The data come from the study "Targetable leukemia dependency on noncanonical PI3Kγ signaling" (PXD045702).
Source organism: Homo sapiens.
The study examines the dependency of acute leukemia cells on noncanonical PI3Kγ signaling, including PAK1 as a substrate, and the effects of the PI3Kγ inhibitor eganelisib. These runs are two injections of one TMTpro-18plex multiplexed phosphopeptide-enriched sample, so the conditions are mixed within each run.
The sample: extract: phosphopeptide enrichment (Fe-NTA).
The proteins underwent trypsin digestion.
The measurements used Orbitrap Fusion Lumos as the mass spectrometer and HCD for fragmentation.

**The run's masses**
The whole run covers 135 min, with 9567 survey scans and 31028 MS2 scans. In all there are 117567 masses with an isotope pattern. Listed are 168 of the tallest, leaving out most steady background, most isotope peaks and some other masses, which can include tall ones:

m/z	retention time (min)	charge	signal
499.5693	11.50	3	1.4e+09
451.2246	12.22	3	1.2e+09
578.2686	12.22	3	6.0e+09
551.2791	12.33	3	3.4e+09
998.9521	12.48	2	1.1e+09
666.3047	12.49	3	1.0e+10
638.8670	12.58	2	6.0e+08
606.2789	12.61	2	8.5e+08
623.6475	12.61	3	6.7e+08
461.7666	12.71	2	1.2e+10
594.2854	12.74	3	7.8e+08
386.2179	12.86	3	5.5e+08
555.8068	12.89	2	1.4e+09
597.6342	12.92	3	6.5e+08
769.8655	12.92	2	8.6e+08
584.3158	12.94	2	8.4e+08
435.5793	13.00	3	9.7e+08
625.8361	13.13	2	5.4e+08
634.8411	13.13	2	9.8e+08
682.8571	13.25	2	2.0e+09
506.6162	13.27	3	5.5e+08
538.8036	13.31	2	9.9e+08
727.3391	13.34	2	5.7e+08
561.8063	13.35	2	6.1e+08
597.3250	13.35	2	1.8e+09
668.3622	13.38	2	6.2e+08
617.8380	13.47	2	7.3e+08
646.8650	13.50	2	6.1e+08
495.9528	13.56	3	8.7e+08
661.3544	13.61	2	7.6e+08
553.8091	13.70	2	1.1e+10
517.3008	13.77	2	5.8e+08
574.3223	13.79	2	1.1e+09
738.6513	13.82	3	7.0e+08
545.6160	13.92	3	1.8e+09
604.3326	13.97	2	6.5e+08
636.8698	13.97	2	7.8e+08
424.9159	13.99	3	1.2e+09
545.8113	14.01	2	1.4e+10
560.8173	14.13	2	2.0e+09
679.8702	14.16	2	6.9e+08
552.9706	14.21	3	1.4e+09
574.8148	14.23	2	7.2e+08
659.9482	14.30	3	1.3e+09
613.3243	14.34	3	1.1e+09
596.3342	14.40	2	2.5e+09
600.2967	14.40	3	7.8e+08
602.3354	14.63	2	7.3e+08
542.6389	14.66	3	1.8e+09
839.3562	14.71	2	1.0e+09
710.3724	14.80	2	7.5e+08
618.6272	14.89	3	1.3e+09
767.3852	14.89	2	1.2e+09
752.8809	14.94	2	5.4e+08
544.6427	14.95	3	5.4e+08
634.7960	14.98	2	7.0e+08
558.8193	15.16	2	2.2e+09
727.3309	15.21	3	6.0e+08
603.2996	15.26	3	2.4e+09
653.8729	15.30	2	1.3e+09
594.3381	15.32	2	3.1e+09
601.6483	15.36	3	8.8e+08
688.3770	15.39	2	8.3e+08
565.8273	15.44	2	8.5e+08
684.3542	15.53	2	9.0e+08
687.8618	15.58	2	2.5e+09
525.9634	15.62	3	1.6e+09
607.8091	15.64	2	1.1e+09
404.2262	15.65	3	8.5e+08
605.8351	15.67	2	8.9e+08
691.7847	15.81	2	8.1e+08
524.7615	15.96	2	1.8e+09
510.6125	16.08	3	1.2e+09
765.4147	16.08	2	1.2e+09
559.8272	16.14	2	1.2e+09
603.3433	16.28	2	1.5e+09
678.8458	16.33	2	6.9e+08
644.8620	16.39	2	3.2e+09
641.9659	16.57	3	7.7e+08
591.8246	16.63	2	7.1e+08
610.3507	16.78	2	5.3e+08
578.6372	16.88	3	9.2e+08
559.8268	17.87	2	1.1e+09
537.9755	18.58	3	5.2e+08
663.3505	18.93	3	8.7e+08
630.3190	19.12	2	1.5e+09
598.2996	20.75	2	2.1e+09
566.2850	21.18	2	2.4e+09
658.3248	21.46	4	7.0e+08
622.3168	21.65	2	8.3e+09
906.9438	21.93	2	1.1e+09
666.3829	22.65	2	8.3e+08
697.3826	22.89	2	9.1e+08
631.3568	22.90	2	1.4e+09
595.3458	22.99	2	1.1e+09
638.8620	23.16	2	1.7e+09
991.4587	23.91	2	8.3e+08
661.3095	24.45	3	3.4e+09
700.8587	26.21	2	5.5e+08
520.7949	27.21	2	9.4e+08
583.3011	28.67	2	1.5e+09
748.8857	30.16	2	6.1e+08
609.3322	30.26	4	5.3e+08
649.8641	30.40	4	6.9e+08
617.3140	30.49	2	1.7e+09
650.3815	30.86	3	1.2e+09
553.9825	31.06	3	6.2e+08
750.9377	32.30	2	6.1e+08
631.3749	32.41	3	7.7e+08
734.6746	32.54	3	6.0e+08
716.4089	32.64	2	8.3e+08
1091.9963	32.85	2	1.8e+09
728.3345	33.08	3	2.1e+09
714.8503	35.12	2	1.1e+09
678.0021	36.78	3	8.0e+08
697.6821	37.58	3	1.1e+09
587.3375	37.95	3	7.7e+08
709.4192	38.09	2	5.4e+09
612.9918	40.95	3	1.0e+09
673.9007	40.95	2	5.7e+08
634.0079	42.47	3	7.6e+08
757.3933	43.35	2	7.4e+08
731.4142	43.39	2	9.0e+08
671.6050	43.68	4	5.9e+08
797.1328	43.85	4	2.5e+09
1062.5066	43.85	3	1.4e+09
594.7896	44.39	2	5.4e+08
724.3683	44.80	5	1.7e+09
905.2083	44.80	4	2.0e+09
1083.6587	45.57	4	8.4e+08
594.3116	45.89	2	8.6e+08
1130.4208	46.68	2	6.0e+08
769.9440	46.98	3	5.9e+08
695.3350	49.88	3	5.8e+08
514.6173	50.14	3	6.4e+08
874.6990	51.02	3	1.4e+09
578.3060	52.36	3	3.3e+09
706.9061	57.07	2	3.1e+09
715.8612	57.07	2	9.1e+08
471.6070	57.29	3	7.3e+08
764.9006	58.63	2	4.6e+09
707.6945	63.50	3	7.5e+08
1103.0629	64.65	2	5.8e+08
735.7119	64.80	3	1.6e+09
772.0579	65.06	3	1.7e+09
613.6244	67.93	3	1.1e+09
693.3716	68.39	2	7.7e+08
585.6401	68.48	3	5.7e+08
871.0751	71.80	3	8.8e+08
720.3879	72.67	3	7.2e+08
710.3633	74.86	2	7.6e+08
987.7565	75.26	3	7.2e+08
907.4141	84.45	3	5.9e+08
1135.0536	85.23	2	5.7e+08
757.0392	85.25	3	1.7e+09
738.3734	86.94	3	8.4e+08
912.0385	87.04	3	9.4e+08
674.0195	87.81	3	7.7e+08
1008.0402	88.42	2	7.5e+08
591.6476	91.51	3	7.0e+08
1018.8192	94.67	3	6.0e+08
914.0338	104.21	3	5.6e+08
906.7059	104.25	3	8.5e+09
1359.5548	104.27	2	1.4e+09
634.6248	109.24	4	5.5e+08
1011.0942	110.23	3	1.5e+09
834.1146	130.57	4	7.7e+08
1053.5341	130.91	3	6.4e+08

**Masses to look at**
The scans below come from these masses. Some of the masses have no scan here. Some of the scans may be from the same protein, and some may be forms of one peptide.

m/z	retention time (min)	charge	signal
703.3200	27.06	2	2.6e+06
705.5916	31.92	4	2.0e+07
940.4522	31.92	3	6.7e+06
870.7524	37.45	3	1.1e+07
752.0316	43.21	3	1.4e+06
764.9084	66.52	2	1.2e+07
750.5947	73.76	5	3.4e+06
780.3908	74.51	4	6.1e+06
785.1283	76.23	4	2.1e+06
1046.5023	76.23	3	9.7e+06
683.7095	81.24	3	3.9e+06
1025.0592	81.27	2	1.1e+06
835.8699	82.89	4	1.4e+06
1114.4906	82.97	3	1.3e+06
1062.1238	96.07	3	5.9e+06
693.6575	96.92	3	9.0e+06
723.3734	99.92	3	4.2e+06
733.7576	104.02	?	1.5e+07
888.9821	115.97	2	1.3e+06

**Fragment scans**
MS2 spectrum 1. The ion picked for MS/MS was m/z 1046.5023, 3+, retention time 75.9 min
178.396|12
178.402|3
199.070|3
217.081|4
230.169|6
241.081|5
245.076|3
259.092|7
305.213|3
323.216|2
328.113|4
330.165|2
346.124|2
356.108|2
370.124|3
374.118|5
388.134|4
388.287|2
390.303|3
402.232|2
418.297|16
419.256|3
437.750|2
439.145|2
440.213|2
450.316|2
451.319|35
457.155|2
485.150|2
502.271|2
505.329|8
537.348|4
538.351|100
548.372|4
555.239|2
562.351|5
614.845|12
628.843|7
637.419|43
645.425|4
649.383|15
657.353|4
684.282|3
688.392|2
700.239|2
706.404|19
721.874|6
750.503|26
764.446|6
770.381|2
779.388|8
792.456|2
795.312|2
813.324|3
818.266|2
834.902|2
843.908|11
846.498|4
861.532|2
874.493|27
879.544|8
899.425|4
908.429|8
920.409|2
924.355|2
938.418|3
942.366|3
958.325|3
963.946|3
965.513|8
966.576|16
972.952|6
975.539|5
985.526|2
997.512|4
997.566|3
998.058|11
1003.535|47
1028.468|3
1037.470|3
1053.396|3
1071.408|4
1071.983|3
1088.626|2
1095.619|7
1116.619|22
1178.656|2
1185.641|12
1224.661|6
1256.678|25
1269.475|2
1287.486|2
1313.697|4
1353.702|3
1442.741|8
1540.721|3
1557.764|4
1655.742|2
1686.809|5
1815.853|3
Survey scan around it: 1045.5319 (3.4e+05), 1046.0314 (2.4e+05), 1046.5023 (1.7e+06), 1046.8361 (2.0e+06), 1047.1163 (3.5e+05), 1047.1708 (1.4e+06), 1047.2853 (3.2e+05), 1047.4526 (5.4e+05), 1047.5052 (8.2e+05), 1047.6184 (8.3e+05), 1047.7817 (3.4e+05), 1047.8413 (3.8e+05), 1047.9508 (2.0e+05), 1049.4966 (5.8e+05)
Putative IDs:
* [TMTpro]-LSGSGPAELS[Phospho]AGEDEEEESELVSK[TMTpro] 99%
Annotated peaks:
199.070: int ES-H2O
217.081: int ES
241.081: int EE-H2O
245.076: int ED
259.092: int EE
305.213: tag ion
328.113: int EES-H2O
330.165: int SEL
346.124: int EES
356.108: int EDE-H2O
370.124: int EEE-H2O
374.118: int EDE
388.134: int EEE
390.303: a1
418.297: b1
451.319: y1
505.329: b2
538.351: y2
562.351: b3
637.419: y3
649.383: b4
688.392: b5-H2O
706.404: b5
750.503: y4
846.498: a7
861.532: y5-H2O
874.493: b7
879.544: y5
966.576: y6
975.539: a8
985.526: b8-H2O
1003.535: b8
1088.626: a9
1095.619: y7
1116.619: b9
1185.641: b10-H3PO4
1224.661: y8
1256.678: b11-H3PO4
1313.697: b12-H3PO4
1353.702: y9
1442.741: b13-H3PO4
1540.721: b13
1557.764: b14-H3PO4
1655.742: b14
1686.809: b15-H3PO4
1815.853: b16-H3PO4

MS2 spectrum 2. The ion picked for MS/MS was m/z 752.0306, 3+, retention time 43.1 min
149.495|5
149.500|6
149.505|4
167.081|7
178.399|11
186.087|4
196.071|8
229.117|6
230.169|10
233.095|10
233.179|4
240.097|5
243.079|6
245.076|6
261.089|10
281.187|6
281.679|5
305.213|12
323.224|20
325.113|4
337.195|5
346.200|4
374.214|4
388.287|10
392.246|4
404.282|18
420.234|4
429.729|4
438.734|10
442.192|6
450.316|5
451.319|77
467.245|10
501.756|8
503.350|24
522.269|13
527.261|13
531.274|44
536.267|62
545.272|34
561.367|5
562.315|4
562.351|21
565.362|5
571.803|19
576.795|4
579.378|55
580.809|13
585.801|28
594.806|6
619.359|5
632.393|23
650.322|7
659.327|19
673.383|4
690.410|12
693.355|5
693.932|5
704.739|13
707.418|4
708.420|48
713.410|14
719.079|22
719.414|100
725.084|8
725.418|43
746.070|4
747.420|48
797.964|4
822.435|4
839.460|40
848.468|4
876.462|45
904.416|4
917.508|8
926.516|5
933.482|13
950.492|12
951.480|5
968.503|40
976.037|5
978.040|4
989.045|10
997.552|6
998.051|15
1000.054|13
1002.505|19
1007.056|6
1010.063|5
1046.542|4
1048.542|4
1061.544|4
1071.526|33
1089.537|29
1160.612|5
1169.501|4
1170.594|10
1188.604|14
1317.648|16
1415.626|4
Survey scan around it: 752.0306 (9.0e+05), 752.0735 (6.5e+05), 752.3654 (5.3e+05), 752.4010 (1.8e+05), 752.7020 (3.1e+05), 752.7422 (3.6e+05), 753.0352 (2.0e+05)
Putative IDs:
* [TMTpro]-VVEDEGS[Phospho]SVEMEQK[TMTpro] 95%
* [TMTpro]-VVEDEGSS[Phospho]VEMEQK[TMTpro] 5%
Annotated peaks for the first candidate:
229.117: int VE
233.095: int EM-CO
243.079: int EM-H2O
245.076: int ED
261.089: int EM
281.679: y2-NH3++
305.213: tag ion
346.200: y3-NH3++
404.282: b1
420.234: y4++
451.319: y1
503.350: b2
561.367: y2-H2O
562.351: y2-NH3
579.378: y2
632.393: b3
690.410: y3-H2O
708.420: y3
747.420: b4
822.435: y4-NH3
839.460: y4
848.468: a5
876.462: b5
933.482: b6
950.492: y5-H2O
951.480: y5-NH3
968.503: y5
1002.505: b7-H3PO4
1089.537: b8-H3PO4
1169.501: b8-H2O
1188.604: b9-H3PO4
1317.648: b10-H3PO4
1415.626: b10

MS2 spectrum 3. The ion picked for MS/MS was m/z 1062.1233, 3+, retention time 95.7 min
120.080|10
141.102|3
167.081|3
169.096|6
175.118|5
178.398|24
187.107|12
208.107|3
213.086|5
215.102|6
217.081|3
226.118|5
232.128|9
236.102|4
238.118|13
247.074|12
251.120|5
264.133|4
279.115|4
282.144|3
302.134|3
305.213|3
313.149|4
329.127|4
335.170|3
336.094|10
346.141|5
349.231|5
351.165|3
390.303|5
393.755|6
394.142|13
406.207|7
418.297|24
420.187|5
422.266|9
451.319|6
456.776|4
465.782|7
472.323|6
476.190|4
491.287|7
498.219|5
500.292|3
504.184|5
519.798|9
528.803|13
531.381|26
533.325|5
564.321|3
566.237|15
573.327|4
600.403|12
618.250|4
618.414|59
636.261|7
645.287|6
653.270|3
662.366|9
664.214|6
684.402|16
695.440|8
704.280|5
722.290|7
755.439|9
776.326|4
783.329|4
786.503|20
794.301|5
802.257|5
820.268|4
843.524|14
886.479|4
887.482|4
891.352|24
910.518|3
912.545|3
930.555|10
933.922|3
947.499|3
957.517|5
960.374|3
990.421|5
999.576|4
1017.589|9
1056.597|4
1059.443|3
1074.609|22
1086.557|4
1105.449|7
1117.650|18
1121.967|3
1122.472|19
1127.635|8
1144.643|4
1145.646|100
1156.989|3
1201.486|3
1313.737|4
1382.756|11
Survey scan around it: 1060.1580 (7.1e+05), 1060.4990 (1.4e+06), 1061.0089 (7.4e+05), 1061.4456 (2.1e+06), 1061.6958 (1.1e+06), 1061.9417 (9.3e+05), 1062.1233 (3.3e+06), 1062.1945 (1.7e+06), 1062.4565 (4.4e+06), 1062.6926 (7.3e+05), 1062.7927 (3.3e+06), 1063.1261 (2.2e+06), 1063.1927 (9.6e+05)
Putative IDs:
* [TMTpro]-LLSPAGSSGAPAS[Phospho]PAC[Carbamidomethyl]SS[Phospho]PPSSEFMDVN 70%
* [TMTpro]-LLSPAGSSGAPAS[Phospho]PAC[Carbamidomethyl]S[Phospho]SPPSSEFMDVN 15%
Annotated peaks for the first candidate:
120.080: Imm-F
141.102: int PA-CO
169.096: int PA
215.102: y2-NH3
217.081: int SE
226.118: int PAG
232.128: y2
247.074: int MD
251.120: int FM-CO
264.133: int PPS-H2O
279.115: int FM
282.144: int PPS
305.213: tag ion
313.149: int SPAG
329.127: int PAC[Carbamidomethyl]
336.094: int PAS[Phospho]
346.141: int MDV
390.303: a1
394.142: int FMD
418.297: b1
498.219: int PPSSE
504.184: int PAS[Phospho]PA
531.381: b2
600.403: b3-H2O
618.414: b3
645.287: int PPSSEF
664.214: int PAS[Phospho]PAC[Carbamidomethyl]
786.503: b5
843.524: b6
912.545: b7-H2O
930.555: b7
999.576: b8-H2O
1017.589: b8
1056.597: b9-H2O
1074.609: b9
1105.449: y10-NH3
1117.650: a10
1122.472: y10
1127.635: b10-H2O
1145.646: b10
1313.737: b12
1382.756: b13-H3PO4

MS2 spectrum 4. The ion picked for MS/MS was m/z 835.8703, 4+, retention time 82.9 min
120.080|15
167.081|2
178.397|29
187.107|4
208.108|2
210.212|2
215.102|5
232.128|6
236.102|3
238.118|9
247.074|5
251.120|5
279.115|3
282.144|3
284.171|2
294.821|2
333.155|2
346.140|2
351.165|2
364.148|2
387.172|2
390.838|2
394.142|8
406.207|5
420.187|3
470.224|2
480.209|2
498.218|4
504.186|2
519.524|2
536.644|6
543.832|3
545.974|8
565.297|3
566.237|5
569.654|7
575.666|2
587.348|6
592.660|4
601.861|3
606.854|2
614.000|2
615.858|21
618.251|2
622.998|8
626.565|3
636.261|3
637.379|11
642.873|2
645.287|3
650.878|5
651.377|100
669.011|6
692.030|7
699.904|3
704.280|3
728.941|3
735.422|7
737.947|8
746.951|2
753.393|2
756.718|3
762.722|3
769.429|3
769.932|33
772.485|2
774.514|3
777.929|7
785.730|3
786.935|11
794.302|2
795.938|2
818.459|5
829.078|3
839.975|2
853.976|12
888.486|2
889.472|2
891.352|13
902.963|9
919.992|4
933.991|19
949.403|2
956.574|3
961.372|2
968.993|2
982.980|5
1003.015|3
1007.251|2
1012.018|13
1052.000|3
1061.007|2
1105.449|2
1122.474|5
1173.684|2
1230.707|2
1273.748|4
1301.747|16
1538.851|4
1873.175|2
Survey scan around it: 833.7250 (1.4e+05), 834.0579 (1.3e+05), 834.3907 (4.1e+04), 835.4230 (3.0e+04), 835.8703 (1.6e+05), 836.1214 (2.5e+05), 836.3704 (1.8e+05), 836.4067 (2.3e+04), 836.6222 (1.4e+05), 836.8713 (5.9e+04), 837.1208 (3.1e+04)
Putative IDs:
* [TMTpro]-RLLSPAGSSGAPAS[Phospho]PAC[Carbamidomethyl]SS[Phospho]PPSSEFMDVN 70%
* [TMTpro]-RLLSPAGSSGAPAS[Phospho]PAC[Carbamidomethyl]S[Phospho]SPPSSEFMDVN 20%
Annotated peaks for the first candidate:
120.080: Imm-F
215.102: y2-NH3
232.128: y2
247.074: int MD
251.120: int FM-CO
279.115: int FM
282.144: int PPS
346.140: int MDV
364.148: int SEF
394.142: int FMD
498.218: int PPSSE
504.186: int PAS[Phospho]PA
543.832: b8++
587.348: b9++
606.854: b10-H2O++
615.858: b10++
645.287: int PPSSEF
651.377: b11++
699.904: b12++
735.422: b13++
769.932: b14-H3PO4++
774.514: b4
818.459: b15-H3PO4++
853.976: b16-H3PO4++
902.963: b16++
933.991: b17-H3PO4++
982.980: b17++
1061.007: b19-H3PO4++
1105.449: y10-NH3
1122.474: y10
1173.684: b9
1230.707: b10
1273.748: a11
1301.747: b11
1538.851: b14-H3PO4

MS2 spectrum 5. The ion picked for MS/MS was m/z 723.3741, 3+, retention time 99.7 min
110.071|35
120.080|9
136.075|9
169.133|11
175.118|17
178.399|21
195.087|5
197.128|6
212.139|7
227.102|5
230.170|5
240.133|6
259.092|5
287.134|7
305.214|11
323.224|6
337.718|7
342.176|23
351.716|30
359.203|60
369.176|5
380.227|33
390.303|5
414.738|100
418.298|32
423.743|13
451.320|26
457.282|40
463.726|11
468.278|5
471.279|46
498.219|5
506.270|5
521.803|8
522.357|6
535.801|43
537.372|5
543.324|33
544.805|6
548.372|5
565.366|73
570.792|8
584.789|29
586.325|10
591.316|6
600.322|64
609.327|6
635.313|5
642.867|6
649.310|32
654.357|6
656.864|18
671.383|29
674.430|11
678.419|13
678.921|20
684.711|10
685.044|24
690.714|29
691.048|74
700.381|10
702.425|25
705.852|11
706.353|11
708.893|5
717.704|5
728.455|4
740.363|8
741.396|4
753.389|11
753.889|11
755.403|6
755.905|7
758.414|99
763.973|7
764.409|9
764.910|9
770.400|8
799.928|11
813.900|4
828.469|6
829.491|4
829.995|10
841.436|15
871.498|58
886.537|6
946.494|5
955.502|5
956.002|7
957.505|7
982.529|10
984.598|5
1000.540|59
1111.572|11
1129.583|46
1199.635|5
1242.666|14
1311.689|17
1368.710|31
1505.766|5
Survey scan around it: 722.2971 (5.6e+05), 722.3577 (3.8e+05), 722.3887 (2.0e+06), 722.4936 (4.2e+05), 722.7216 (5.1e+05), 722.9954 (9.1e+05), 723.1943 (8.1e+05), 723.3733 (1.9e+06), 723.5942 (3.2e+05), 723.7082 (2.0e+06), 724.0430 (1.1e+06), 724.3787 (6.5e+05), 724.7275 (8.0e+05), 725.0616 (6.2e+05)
Putative IDs:
* [TMTpro]-LFHGS[Phospho]LEELSQALPSR 99%
Annotated peaks:
110.071: Imm-H
120.080: Imm-F
175.118: y1
195.087: int HG
259.092: int EE
287.134: int SQA
305.214: tag ion
342.176: y3-NH3
351.716: b3++
359.203: y3
380.227: b4++
390.303: a1
414.738: b5-H3PO4++
418.298: b1
463.726: b5++
471.279: b6-H3PO4++
535.801: b7-H3PO4++
537.372: a2
543.324: y5
565.366: b2
584.789: b7++
600.322: b8-H3PO4++
649.310: b8++
654.357: y6-NH3
656.864: b9-H3PO4++
671.383: y6
674.430: a3
690.714: precursor-H3PO4+++
700.381: b10-H3PO4++
702.425: b3
705.852: b9++
706.353: b9++ 13C
717.704: precursor-NH3+++
740.363: b10-H2O++
753.389: y14-H3PO4++
753.889: y14-H3PO4++ 13C
758.414: y7
764.409: b11-H3PO4++
764.910: b11-H3PO4++ 13C
799.928: b12-H3PO4++
828.469: b5-H3PO4
871.498: y8
982.529: y9-H2O
1000.540: y9
1111.572: y10-H2O
1129.583: y10
1199.635: b8-H3PO4
1242.666: y11
1311.689: y12-H3PO4
1368.710: y13-H3PO4
1505.766: y14-H3PO4

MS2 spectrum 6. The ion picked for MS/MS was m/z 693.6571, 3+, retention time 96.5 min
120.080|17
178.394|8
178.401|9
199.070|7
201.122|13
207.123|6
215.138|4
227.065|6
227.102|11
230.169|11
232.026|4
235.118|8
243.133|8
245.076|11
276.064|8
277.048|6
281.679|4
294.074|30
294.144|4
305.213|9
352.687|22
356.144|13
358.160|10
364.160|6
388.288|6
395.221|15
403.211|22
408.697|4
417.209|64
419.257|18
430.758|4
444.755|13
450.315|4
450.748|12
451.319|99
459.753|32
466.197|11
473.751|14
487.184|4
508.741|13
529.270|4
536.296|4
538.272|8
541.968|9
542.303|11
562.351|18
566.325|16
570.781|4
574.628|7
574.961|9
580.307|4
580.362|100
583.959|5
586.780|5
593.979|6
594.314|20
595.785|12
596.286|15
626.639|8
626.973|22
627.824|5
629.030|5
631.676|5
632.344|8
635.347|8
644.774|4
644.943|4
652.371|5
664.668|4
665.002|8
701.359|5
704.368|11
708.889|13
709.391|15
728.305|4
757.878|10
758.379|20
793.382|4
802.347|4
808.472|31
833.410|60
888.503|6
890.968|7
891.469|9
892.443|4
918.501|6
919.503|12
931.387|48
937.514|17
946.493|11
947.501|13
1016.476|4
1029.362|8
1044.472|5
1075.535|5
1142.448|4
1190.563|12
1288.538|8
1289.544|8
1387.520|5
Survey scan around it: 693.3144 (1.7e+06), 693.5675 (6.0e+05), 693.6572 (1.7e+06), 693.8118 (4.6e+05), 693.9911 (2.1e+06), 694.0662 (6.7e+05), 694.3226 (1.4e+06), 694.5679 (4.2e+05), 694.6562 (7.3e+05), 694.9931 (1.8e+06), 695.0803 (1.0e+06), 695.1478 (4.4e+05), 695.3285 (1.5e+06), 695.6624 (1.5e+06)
Putative IDs:
* [TMTpro]-NFS[Phospho]S[Phospho]EIEDLEK[TMTpro] 99%
Annotated peaks:
120.080: Imm-F
281.679: y2-H2O++
305.213: tag ion
358.160: int IED
419.257: b1
451.319: y1
562.351: y2-H2O
566.325: b2
580.362: y2
635.347: b3-H3PO4
802.347: b4-H3PO4
808.472: y4
919.503: y5-H2O
931.387: b5-H3PO4
937.514: y5
1029.362: b5
1044.472: b6-H3PO4
1142.448: b6
1288.538: b8-H3PO4
1289.544: b8-H3PO4 13C

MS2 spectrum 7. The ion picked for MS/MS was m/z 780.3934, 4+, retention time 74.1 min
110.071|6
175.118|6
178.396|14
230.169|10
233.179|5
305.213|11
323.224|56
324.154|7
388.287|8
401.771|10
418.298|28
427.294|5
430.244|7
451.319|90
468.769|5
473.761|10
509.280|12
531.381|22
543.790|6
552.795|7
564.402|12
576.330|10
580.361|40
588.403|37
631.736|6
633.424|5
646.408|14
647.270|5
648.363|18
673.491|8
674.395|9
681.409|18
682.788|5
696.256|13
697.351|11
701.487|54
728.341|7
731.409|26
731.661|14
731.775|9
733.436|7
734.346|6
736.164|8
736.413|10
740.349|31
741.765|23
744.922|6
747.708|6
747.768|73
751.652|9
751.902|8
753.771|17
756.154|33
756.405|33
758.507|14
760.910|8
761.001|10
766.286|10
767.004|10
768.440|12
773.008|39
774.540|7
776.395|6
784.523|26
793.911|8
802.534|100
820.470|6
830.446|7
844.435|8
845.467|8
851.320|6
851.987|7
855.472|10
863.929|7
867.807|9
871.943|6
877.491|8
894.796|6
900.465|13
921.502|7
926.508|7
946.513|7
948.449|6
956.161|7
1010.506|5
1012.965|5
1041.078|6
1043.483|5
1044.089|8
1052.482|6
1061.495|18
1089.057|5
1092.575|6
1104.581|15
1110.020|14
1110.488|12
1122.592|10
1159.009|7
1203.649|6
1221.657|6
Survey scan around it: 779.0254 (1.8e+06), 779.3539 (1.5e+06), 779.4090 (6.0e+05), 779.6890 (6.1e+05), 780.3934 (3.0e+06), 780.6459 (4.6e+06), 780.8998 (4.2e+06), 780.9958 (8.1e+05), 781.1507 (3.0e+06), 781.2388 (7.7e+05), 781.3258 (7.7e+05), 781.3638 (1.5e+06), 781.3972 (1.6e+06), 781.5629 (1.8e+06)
Putative IDs:
* [TMTpro]-LLGLTPPEGGAGDRS[Phospho]EEEASSTEK[TMTpro] 98%
Annotated peaks:
305.213: tag ion
324.154: int PPE
418.298: b1
451.319: y1
531.381: b2
580.361: y2
588.403: b3
673.491: a4
681.409: y3
701.487: b4
768.440: y4
773.008: y19+++
774.540: a5
784.523: b5-H2O
802.534: b5
855.472: y5
926.508: y6
948.449: y16-H3PO4++
1012.965: y17-H3PO4++
1061.495: y18-H3PO4++
1110.020: y19-H3PO4++
1110.488: y18++
1159.009: y19++

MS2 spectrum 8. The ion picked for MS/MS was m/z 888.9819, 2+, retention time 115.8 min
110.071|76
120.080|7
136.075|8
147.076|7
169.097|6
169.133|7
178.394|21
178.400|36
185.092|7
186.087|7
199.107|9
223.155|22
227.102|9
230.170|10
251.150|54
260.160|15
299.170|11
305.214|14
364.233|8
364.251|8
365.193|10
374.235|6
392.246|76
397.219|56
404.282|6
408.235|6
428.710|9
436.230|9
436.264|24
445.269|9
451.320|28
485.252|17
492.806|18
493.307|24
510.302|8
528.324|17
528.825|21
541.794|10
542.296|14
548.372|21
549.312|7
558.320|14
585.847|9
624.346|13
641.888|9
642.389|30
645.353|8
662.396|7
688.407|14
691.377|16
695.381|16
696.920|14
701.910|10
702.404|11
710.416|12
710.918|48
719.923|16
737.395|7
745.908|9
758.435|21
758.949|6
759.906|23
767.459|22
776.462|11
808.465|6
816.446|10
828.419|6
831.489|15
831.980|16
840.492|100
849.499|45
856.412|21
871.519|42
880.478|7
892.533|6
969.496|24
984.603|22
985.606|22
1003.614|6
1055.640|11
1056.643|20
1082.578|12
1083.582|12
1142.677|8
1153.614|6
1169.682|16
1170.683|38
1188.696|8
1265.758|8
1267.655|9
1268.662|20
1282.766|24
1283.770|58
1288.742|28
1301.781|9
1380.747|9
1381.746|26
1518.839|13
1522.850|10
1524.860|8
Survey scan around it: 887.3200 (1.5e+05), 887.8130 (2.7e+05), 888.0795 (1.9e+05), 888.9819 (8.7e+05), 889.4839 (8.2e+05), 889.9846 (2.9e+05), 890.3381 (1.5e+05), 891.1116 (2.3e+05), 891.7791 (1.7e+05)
Putative IDs:
* [TMTpro]-SPS[Phospho]SLLIANLHLQ 75%
* [TMTpro]-SPSS[Phospho]LLIANLHLQ 20%
Annotated peaks for the first candidate:
110.071: Imm-H
147.076: y1
260.160: y2
299.170: int IAN
305.214: tag ion
364.233: int LHL
364.251: a1
365.193: int NLH
392.246: b1
397.219: y3
436.230: int ANLH
510.302: y4
558.320: b3-H3PO4
624.346: y5
645.353: b4-H3PO4
695.381: y6
710.416: b11-H3PO4++
758.435: b5-H3PO4
808.465: y7
828.419: a5
856.412: b5
871.519: b6-H3PO4
969.496: b6
984.603: b7-H3PO4
985.606: b7-H3PO4 13C
1055.640: b8-H3PO4
1082.578: b7
1083.582: b7 13C
1153.614: b8
1169.682: b9-H3PO4
1267.655: b9
1282.766: b10-H3PO4
1380.747: b10

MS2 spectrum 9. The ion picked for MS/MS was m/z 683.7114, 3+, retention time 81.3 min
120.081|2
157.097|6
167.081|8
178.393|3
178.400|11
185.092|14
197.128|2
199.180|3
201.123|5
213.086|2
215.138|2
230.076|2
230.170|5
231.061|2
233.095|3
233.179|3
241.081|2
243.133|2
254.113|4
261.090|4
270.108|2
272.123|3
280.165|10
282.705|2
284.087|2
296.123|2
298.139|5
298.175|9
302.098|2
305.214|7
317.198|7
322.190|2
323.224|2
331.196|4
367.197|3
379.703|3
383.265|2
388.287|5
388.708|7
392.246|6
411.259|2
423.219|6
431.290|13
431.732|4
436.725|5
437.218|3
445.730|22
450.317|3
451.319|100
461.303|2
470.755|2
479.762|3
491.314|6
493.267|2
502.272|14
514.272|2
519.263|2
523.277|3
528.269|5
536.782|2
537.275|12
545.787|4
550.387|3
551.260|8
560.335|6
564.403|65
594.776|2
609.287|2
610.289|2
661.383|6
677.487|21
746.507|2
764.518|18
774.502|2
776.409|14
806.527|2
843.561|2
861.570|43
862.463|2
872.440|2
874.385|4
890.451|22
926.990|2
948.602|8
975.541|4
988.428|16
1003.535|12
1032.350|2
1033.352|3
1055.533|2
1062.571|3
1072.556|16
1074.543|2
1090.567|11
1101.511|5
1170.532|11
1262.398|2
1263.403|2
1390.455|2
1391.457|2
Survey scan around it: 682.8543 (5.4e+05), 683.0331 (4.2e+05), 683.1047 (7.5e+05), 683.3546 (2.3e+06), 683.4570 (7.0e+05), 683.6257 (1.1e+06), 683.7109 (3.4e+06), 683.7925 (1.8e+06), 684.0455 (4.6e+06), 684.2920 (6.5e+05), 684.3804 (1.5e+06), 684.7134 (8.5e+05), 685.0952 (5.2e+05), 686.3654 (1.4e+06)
Putative IDs:
* [TMTpro]-SVS[Phospho]TDNLSPSLLK[TMTpro] 85%
* [TMTpro]-SVST[Phospho]DNLSPSLLK[TMTpro] 10%
Annotated peaks for the first candidate:
157.097: int SP-CO
167.081: int SP-H2O
185.092: int SP
201.123: int LS
230.076: int DN
254.113: int SPS-H2O
272.123: int SPS
280.165: int LSP-H2O
282.705: y2++
298.175: int LSP
305.214: tag ion
392.246: b1
411.259: int PSLL
431.290: y5++
451.319: y1
491.314: b2
560.335: b3-H3PO4
564.403: y2
661.383: b4-H3PO4
677.487: y3
746.507: y4-H2O
764.518: y4
776.409: b5-H3PO4
843.561: y5-H2O
861.570: y5
874.385: b5
890.451: b6-H3PO4
948.602: y6
988.428: b6
1003.535: b7-H3PO4
1090.567: b8-H3PO4
1101.511: b7
1170.532: b8-H2O

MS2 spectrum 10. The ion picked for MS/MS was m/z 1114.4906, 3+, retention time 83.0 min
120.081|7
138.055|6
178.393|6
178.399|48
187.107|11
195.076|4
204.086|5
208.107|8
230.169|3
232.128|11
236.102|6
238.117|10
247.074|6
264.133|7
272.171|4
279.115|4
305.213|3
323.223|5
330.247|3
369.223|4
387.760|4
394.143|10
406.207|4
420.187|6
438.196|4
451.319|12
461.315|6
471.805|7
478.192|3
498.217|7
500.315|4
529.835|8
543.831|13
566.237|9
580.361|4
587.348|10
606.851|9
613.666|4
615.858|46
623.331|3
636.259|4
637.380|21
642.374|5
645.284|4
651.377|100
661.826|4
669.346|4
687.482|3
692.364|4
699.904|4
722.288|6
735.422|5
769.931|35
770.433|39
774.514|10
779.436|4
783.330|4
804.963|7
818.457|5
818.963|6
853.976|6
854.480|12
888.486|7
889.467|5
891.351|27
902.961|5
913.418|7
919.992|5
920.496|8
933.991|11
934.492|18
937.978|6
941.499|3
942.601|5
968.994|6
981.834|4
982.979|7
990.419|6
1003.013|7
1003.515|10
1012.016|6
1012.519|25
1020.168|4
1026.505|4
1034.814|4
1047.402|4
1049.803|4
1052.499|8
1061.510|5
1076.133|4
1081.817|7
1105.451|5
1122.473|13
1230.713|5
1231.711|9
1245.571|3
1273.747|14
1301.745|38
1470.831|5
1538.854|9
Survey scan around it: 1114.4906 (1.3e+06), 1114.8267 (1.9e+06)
Putative IDs:
* [TMTpro]-RLLSPAGSSGAPAS[Phospho]PAC[Carbamidomethyl]SS[Phospho]PPSSEFMDVN with an M+1 precursor 95%
Annotated peaks:
120.081: Imm-F
232.128: y2
247.074: int MD
279.115: int FM
305.213: tag ion
387.760: b4++
394.143: int FMD
461.315: b1
471.805: b6++
478.192: y4
498.217: int PPSSE
500.315: b7++
543.831: b8++
587.348: b9++
606.851: b10-H2O++
615.858: b10++
642.374: b11-H2O++
645.284: int PPSSEF
651.377: b11++
687.482: b3
699.904: b12++
735.422: b13++
769.931: b14-H3PO4++
770.433: b14-H3PO4++ 13C
774.514: b4
818.457: b15-H3PO4++
818.963: b15-H3PO4++ 13C
853.976: b16-H3PO4++
854.480: b16-H3PO4++ 13C
902.961: b16++
933.991: b17-H3PO4++
934.492: b17-H3PO4++ 13C
942.601: b6
982.979: b17++
1026.505: b18++
1105.451: y10-NH3
1122.473: y10
1230.713: b10
1231.711: b10 13C
1273.747: a11
1301.745: b11
1538.854: b14-H3PO4

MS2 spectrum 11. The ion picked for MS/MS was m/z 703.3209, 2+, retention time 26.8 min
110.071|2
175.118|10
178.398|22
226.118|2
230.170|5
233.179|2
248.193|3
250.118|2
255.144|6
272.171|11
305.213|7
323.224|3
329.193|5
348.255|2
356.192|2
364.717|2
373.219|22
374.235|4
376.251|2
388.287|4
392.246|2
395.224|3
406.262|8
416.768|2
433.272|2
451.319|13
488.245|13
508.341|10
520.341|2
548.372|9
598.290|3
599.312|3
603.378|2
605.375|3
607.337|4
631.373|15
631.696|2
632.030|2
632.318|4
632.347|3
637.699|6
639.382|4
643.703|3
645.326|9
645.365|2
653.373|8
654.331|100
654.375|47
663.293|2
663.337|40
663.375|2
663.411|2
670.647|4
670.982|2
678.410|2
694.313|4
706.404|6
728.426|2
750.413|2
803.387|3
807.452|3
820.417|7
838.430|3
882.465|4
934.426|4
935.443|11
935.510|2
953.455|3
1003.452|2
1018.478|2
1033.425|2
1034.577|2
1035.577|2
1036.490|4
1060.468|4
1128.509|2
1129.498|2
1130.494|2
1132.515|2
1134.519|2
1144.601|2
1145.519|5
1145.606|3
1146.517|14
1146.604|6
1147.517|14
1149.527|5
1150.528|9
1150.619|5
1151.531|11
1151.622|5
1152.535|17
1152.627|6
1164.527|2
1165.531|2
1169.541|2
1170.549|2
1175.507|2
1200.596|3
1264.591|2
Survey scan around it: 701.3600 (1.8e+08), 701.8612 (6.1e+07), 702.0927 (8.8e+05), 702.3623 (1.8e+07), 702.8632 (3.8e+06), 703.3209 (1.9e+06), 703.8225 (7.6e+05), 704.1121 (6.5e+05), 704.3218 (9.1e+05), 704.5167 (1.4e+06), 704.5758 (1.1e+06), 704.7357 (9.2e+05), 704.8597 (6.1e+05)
Putative IDs:
* [TMTpro]-S[Phospho]MSIDDTPR 98%
Annotated peaks:
175.118: y1
255.144: y2-NH3
272.171: y2
305.213: tag ion
356.192: y3-NH3
373.219: y3
488.245: y4
654.331: precursor-H3PO4++
694.313: precursor-H2O++
803.387: y7
820.417: b5-H3PO4
934.426: y8
935.443: b6-H3PO4
1033.425: b6
1036.490: b7-H3PO4

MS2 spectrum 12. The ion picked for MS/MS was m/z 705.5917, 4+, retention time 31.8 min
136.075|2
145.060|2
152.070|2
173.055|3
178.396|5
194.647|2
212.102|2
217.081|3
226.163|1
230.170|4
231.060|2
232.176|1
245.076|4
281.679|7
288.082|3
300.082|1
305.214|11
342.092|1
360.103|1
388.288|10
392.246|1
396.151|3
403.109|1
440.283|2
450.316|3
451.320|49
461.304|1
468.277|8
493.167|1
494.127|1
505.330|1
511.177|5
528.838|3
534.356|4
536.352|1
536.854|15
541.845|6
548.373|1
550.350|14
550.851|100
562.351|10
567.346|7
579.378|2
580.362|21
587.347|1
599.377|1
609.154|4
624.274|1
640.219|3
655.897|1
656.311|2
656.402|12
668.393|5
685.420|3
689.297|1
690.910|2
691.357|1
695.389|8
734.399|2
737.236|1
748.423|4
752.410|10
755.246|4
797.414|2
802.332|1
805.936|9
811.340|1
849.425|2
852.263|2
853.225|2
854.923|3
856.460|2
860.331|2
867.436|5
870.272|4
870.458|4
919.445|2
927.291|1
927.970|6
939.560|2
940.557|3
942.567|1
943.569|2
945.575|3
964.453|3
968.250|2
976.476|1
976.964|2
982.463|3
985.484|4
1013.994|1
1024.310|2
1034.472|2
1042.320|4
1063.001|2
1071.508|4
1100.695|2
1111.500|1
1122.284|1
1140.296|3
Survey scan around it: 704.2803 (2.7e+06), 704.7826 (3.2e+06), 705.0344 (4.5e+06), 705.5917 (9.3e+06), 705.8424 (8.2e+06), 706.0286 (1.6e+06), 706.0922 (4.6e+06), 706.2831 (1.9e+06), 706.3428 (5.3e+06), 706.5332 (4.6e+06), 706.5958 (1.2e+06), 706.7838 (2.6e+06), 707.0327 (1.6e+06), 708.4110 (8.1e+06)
Putative IDs:
* [TMTpro]-YVTK[TMTpro]PNS[Phospho]DDEDDGDEK[TMTpro] 99%
Annotated peaks:
136.075: Imm-Y
145.060: int DG-CO
173.055: int DG
212.102: int PN
217.081: int DE-CO
226.163: y1++
231.060: int DD
245.076: int DE
281.679: y2-H2O++
288.082: int DDG
305.214: tag ion
342.092: int DDE-H2O
360.103: int DDE
403.109: int DDGD
440.283: a1
451.320: y1
468.277: b1
494.127: int PNS[Phospho]D
534.356: int TK[TMTpro]
541.845: b4-H2O++
550.851: b4++
562.351: y2-H2O
567.346: b2
580.362: y2
599.377: b5++
609.154: int PNS[Phospho]DD
656.402: b6++
668.393: b3
690.910: b7-H3PO4++
695.389: y3
734.399: y4-H2O
748.423: b8-H3PO4++
752.410: y4
797.414: b8++
805.936: b9-H3PO4++
811.340: y12-H3PO4++
849.425: y5-H2O
854.923: b9++
860.331: y12++
867.436: y5
870.458: b10-H3PO4++
919.445: b10++
927.970: b11-H3PO4++
964.453: y6-H2O
976.964: b11++
982.463: y6
985.484: b12-H3PO4++
1013.994: b13-H3PO4++
1034.472: b12++
1071.508: b14-H3PO4++
1100.695: b4
1111.500: y7

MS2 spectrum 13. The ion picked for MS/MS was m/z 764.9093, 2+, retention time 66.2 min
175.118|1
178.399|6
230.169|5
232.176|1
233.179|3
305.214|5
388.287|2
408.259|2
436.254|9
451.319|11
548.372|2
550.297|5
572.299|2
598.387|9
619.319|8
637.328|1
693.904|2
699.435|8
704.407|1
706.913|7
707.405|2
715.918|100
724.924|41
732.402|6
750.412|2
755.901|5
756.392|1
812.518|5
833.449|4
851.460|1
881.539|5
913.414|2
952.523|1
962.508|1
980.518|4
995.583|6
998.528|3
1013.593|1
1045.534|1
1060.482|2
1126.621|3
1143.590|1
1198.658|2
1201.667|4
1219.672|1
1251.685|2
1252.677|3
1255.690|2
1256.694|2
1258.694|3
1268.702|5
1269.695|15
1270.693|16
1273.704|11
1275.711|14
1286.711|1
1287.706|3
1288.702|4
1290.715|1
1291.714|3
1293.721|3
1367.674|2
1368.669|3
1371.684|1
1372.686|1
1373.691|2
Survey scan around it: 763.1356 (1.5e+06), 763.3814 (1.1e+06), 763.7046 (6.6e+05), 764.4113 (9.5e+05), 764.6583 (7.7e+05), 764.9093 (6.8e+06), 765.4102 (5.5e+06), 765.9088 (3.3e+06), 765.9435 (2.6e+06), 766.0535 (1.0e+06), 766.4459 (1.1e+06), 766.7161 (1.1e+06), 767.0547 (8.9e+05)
Putative IDs:
* [TMTpro]-MNS[Phospho]LTFK[TMTpro] 99%
Annotated peaks:
305.214: tag ion
408.259: a1
436.254: b1
451.319: y1
550.297: b2
598.387: y2
619.319: b3-H3PO4
699.435: y3
715.918: precursor-H3PO4++
732.402: b4-H3PO4
755.901: precursor-H2O++
756.392: precursor-NH3++
812.518: y4
833.449: b5-H3PO4
881.539: y5-H3PO4
913.414: b5-H2O
980.518: b6-H3PO4
995.583: y6-H3PO4
1060.482: b6-H2O

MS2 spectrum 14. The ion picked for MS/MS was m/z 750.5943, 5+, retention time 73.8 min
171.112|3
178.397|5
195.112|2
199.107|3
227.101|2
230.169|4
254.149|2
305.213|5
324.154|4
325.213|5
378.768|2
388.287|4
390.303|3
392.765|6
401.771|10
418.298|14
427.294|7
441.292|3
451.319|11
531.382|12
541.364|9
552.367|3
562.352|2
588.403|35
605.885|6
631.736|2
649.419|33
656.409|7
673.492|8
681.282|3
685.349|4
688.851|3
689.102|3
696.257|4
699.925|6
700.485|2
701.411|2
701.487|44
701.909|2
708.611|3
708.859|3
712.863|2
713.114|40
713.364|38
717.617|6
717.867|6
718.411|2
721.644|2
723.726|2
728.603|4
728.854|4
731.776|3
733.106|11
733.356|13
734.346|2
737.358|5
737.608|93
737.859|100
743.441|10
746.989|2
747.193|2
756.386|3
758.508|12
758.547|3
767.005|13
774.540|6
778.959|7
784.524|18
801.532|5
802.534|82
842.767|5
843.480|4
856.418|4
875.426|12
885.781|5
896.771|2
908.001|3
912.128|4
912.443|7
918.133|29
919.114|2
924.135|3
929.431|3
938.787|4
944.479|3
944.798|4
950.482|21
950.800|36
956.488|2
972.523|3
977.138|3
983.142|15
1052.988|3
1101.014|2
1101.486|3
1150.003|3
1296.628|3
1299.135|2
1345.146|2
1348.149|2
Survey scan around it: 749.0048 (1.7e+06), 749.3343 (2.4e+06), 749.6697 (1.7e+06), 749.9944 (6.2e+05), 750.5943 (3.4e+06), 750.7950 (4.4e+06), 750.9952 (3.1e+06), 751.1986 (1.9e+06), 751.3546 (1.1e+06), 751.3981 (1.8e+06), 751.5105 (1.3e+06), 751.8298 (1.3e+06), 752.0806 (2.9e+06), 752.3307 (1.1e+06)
Compared with scan 7, the neutral mass is about 630.39 Da heavier. The peaks in common include scan 7's b1, b2, b3, b4, b5 and y1. Moved by the same mass, divided by the ion's charge: that scan's y19+++ to 983.142 (y22+++ here).
Putative IDs:
* [TMTpro]-LLGLTPPEGGAGDRS[Phospho]EEEASSTEK[TMTpro]PTK[TMTpro] 95%
Annotated peaks:
305.213: tag ion
324.154: int PPE
325.213: y3++
390.303: a1
418.298: b1
451.319: y1
531.382: b2
541.364: y4++
552.367: y2
588.403: b3
605.885: y5++
649.419: y3
656.409: y6++
673.492: a4
699.925: y7++
701.487: b4
743.441: y8++
746.989: precursor-H2O^5
747.193: precursor-NH3^5
756.386: y14+++
774.540: a5
778.959: y9++
784.524: b5-H2O
802.534: b5
843.480: y10++
856.418: y18+++
875.426: y19+++
908.001: y11++
950.800: y21+++
972.523: y12++
983.142: y22+++

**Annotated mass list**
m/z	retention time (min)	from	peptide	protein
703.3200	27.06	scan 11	[TMTpro]-S[Phospho]MSIDDTPR	DOCK7
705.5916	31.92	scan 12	[TMTpro]-YVTK[TMTpro]PNS[Phospho]DDEDDGDEK[TMTpro]	USP11
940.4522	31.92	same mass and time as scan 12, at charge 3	[TMTpro]-YVTK[TMTpro]PNS[Phospho]DDEDDGDEK[TMTpro]	USP11
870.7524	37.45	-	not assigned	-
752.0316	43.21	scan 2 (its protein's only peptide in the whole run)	[TMTpro]-VVEDEGS[Phospho]SVEMEQK[TMTpro] (site uncertain)	CCDC82 (rests on one peptide)
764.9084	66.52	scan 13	[TMTpro]-MNS[Phospho]LTFK[TMTpro]	DOCK7
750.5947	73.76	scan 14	[TMTpro]-LLGLTPPEGGAGDRS[Phospho]EEEASSTEK[TMTpro]PTK[TMTpro]	NOL12
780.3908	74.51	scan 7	[TMTpro]-LLGLTPPEGGAGDRS[Phospho]EEEASSTEK[TMTpro]	NOL12
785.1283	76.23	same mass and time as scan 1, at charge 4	[TMTpro]-LSGSGPAELS[Phospho]AGEDEEEESELVSK[TMTpro]	ARHGAP9
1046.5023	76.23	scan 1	[TMTpro]-LSGSGPAELS[Phospho]AGEDEEEESELVSK[TMTpro]	ARHGAP9
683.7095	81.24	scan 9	[TMTpro]-SVS[Phospho]TDNLSPSLLK[TMTpro] (site uncertain)	ARHGAP9
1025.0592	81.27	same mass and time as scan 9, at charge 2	[TMTpro]-SVS[Phospho]TDNLSPSLLK[TMTpro] (site uncertain)	ARHGAP9
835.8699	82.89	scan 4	[TMTpro]-RLLSPAGSSGAPAS[Phospho]PAC[Carbamidomethyl]SS[Phospho]PPSSEFMDVN (site uncertain)	USP11
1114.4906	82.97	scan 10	[TMTpro]-RLLSPAGSSGAPAS[Phospho]PAC[Carbamidomethyl]SS[Phospho]PPSSEFMDVN with an M+1 precursor	USP11
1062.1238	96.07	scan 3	[TMTpro]-LLSPAGSSGAPAS[Phospho]PAC[Carbamidomethyl]SS[Phospho]PPSSEFMDVN (site uncertain)	USP11
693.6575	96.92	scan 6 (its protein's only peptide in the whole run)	[TMTpro]-NFS[Phospho]S[Phospho]EIEDLEK[TMTpro]	MIER3 (rests on one peptide)
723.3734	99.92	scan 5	[TMTpro]-LFHGS[Phospho]LEELSQALPSR	ARHGAP9
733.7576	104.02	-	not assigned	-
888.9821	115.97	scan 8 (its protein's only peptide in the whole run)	[TMTpro]-SPS[Phospho]SLLIANLHLQ (site uncertain)	FAM91A1 (rests on one peptide)

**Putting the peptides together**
- Scans 1, 5 and 9: 3 peptides of Rho GTPase-activating protein 9 (ARHGAP9, Q9BRR9). These scans cover residues 109-124, 142-154 and 466-489 of its 750 residues.
- Scans 3, 4, 10 and 12: 3 peptides of Ubiquitin carboxyl-terminal hydrolase 11 (USP11, P51784). These scans cover residues 642-657 and 935-963 of its 963 residues.
- Scans 7 and 14: 2 peptides of Nucleolar protein 12 (NOL12, Q9UGY1). These scans cover residues 120-146 of its 213 residues.
- Scans 11 and 13: 2 peptides of Dedicator of cytokinesis protein 7 (DOCK7, Q96N67). These scans cover residues 180-188 and 1381-1387 of its 2140 residues.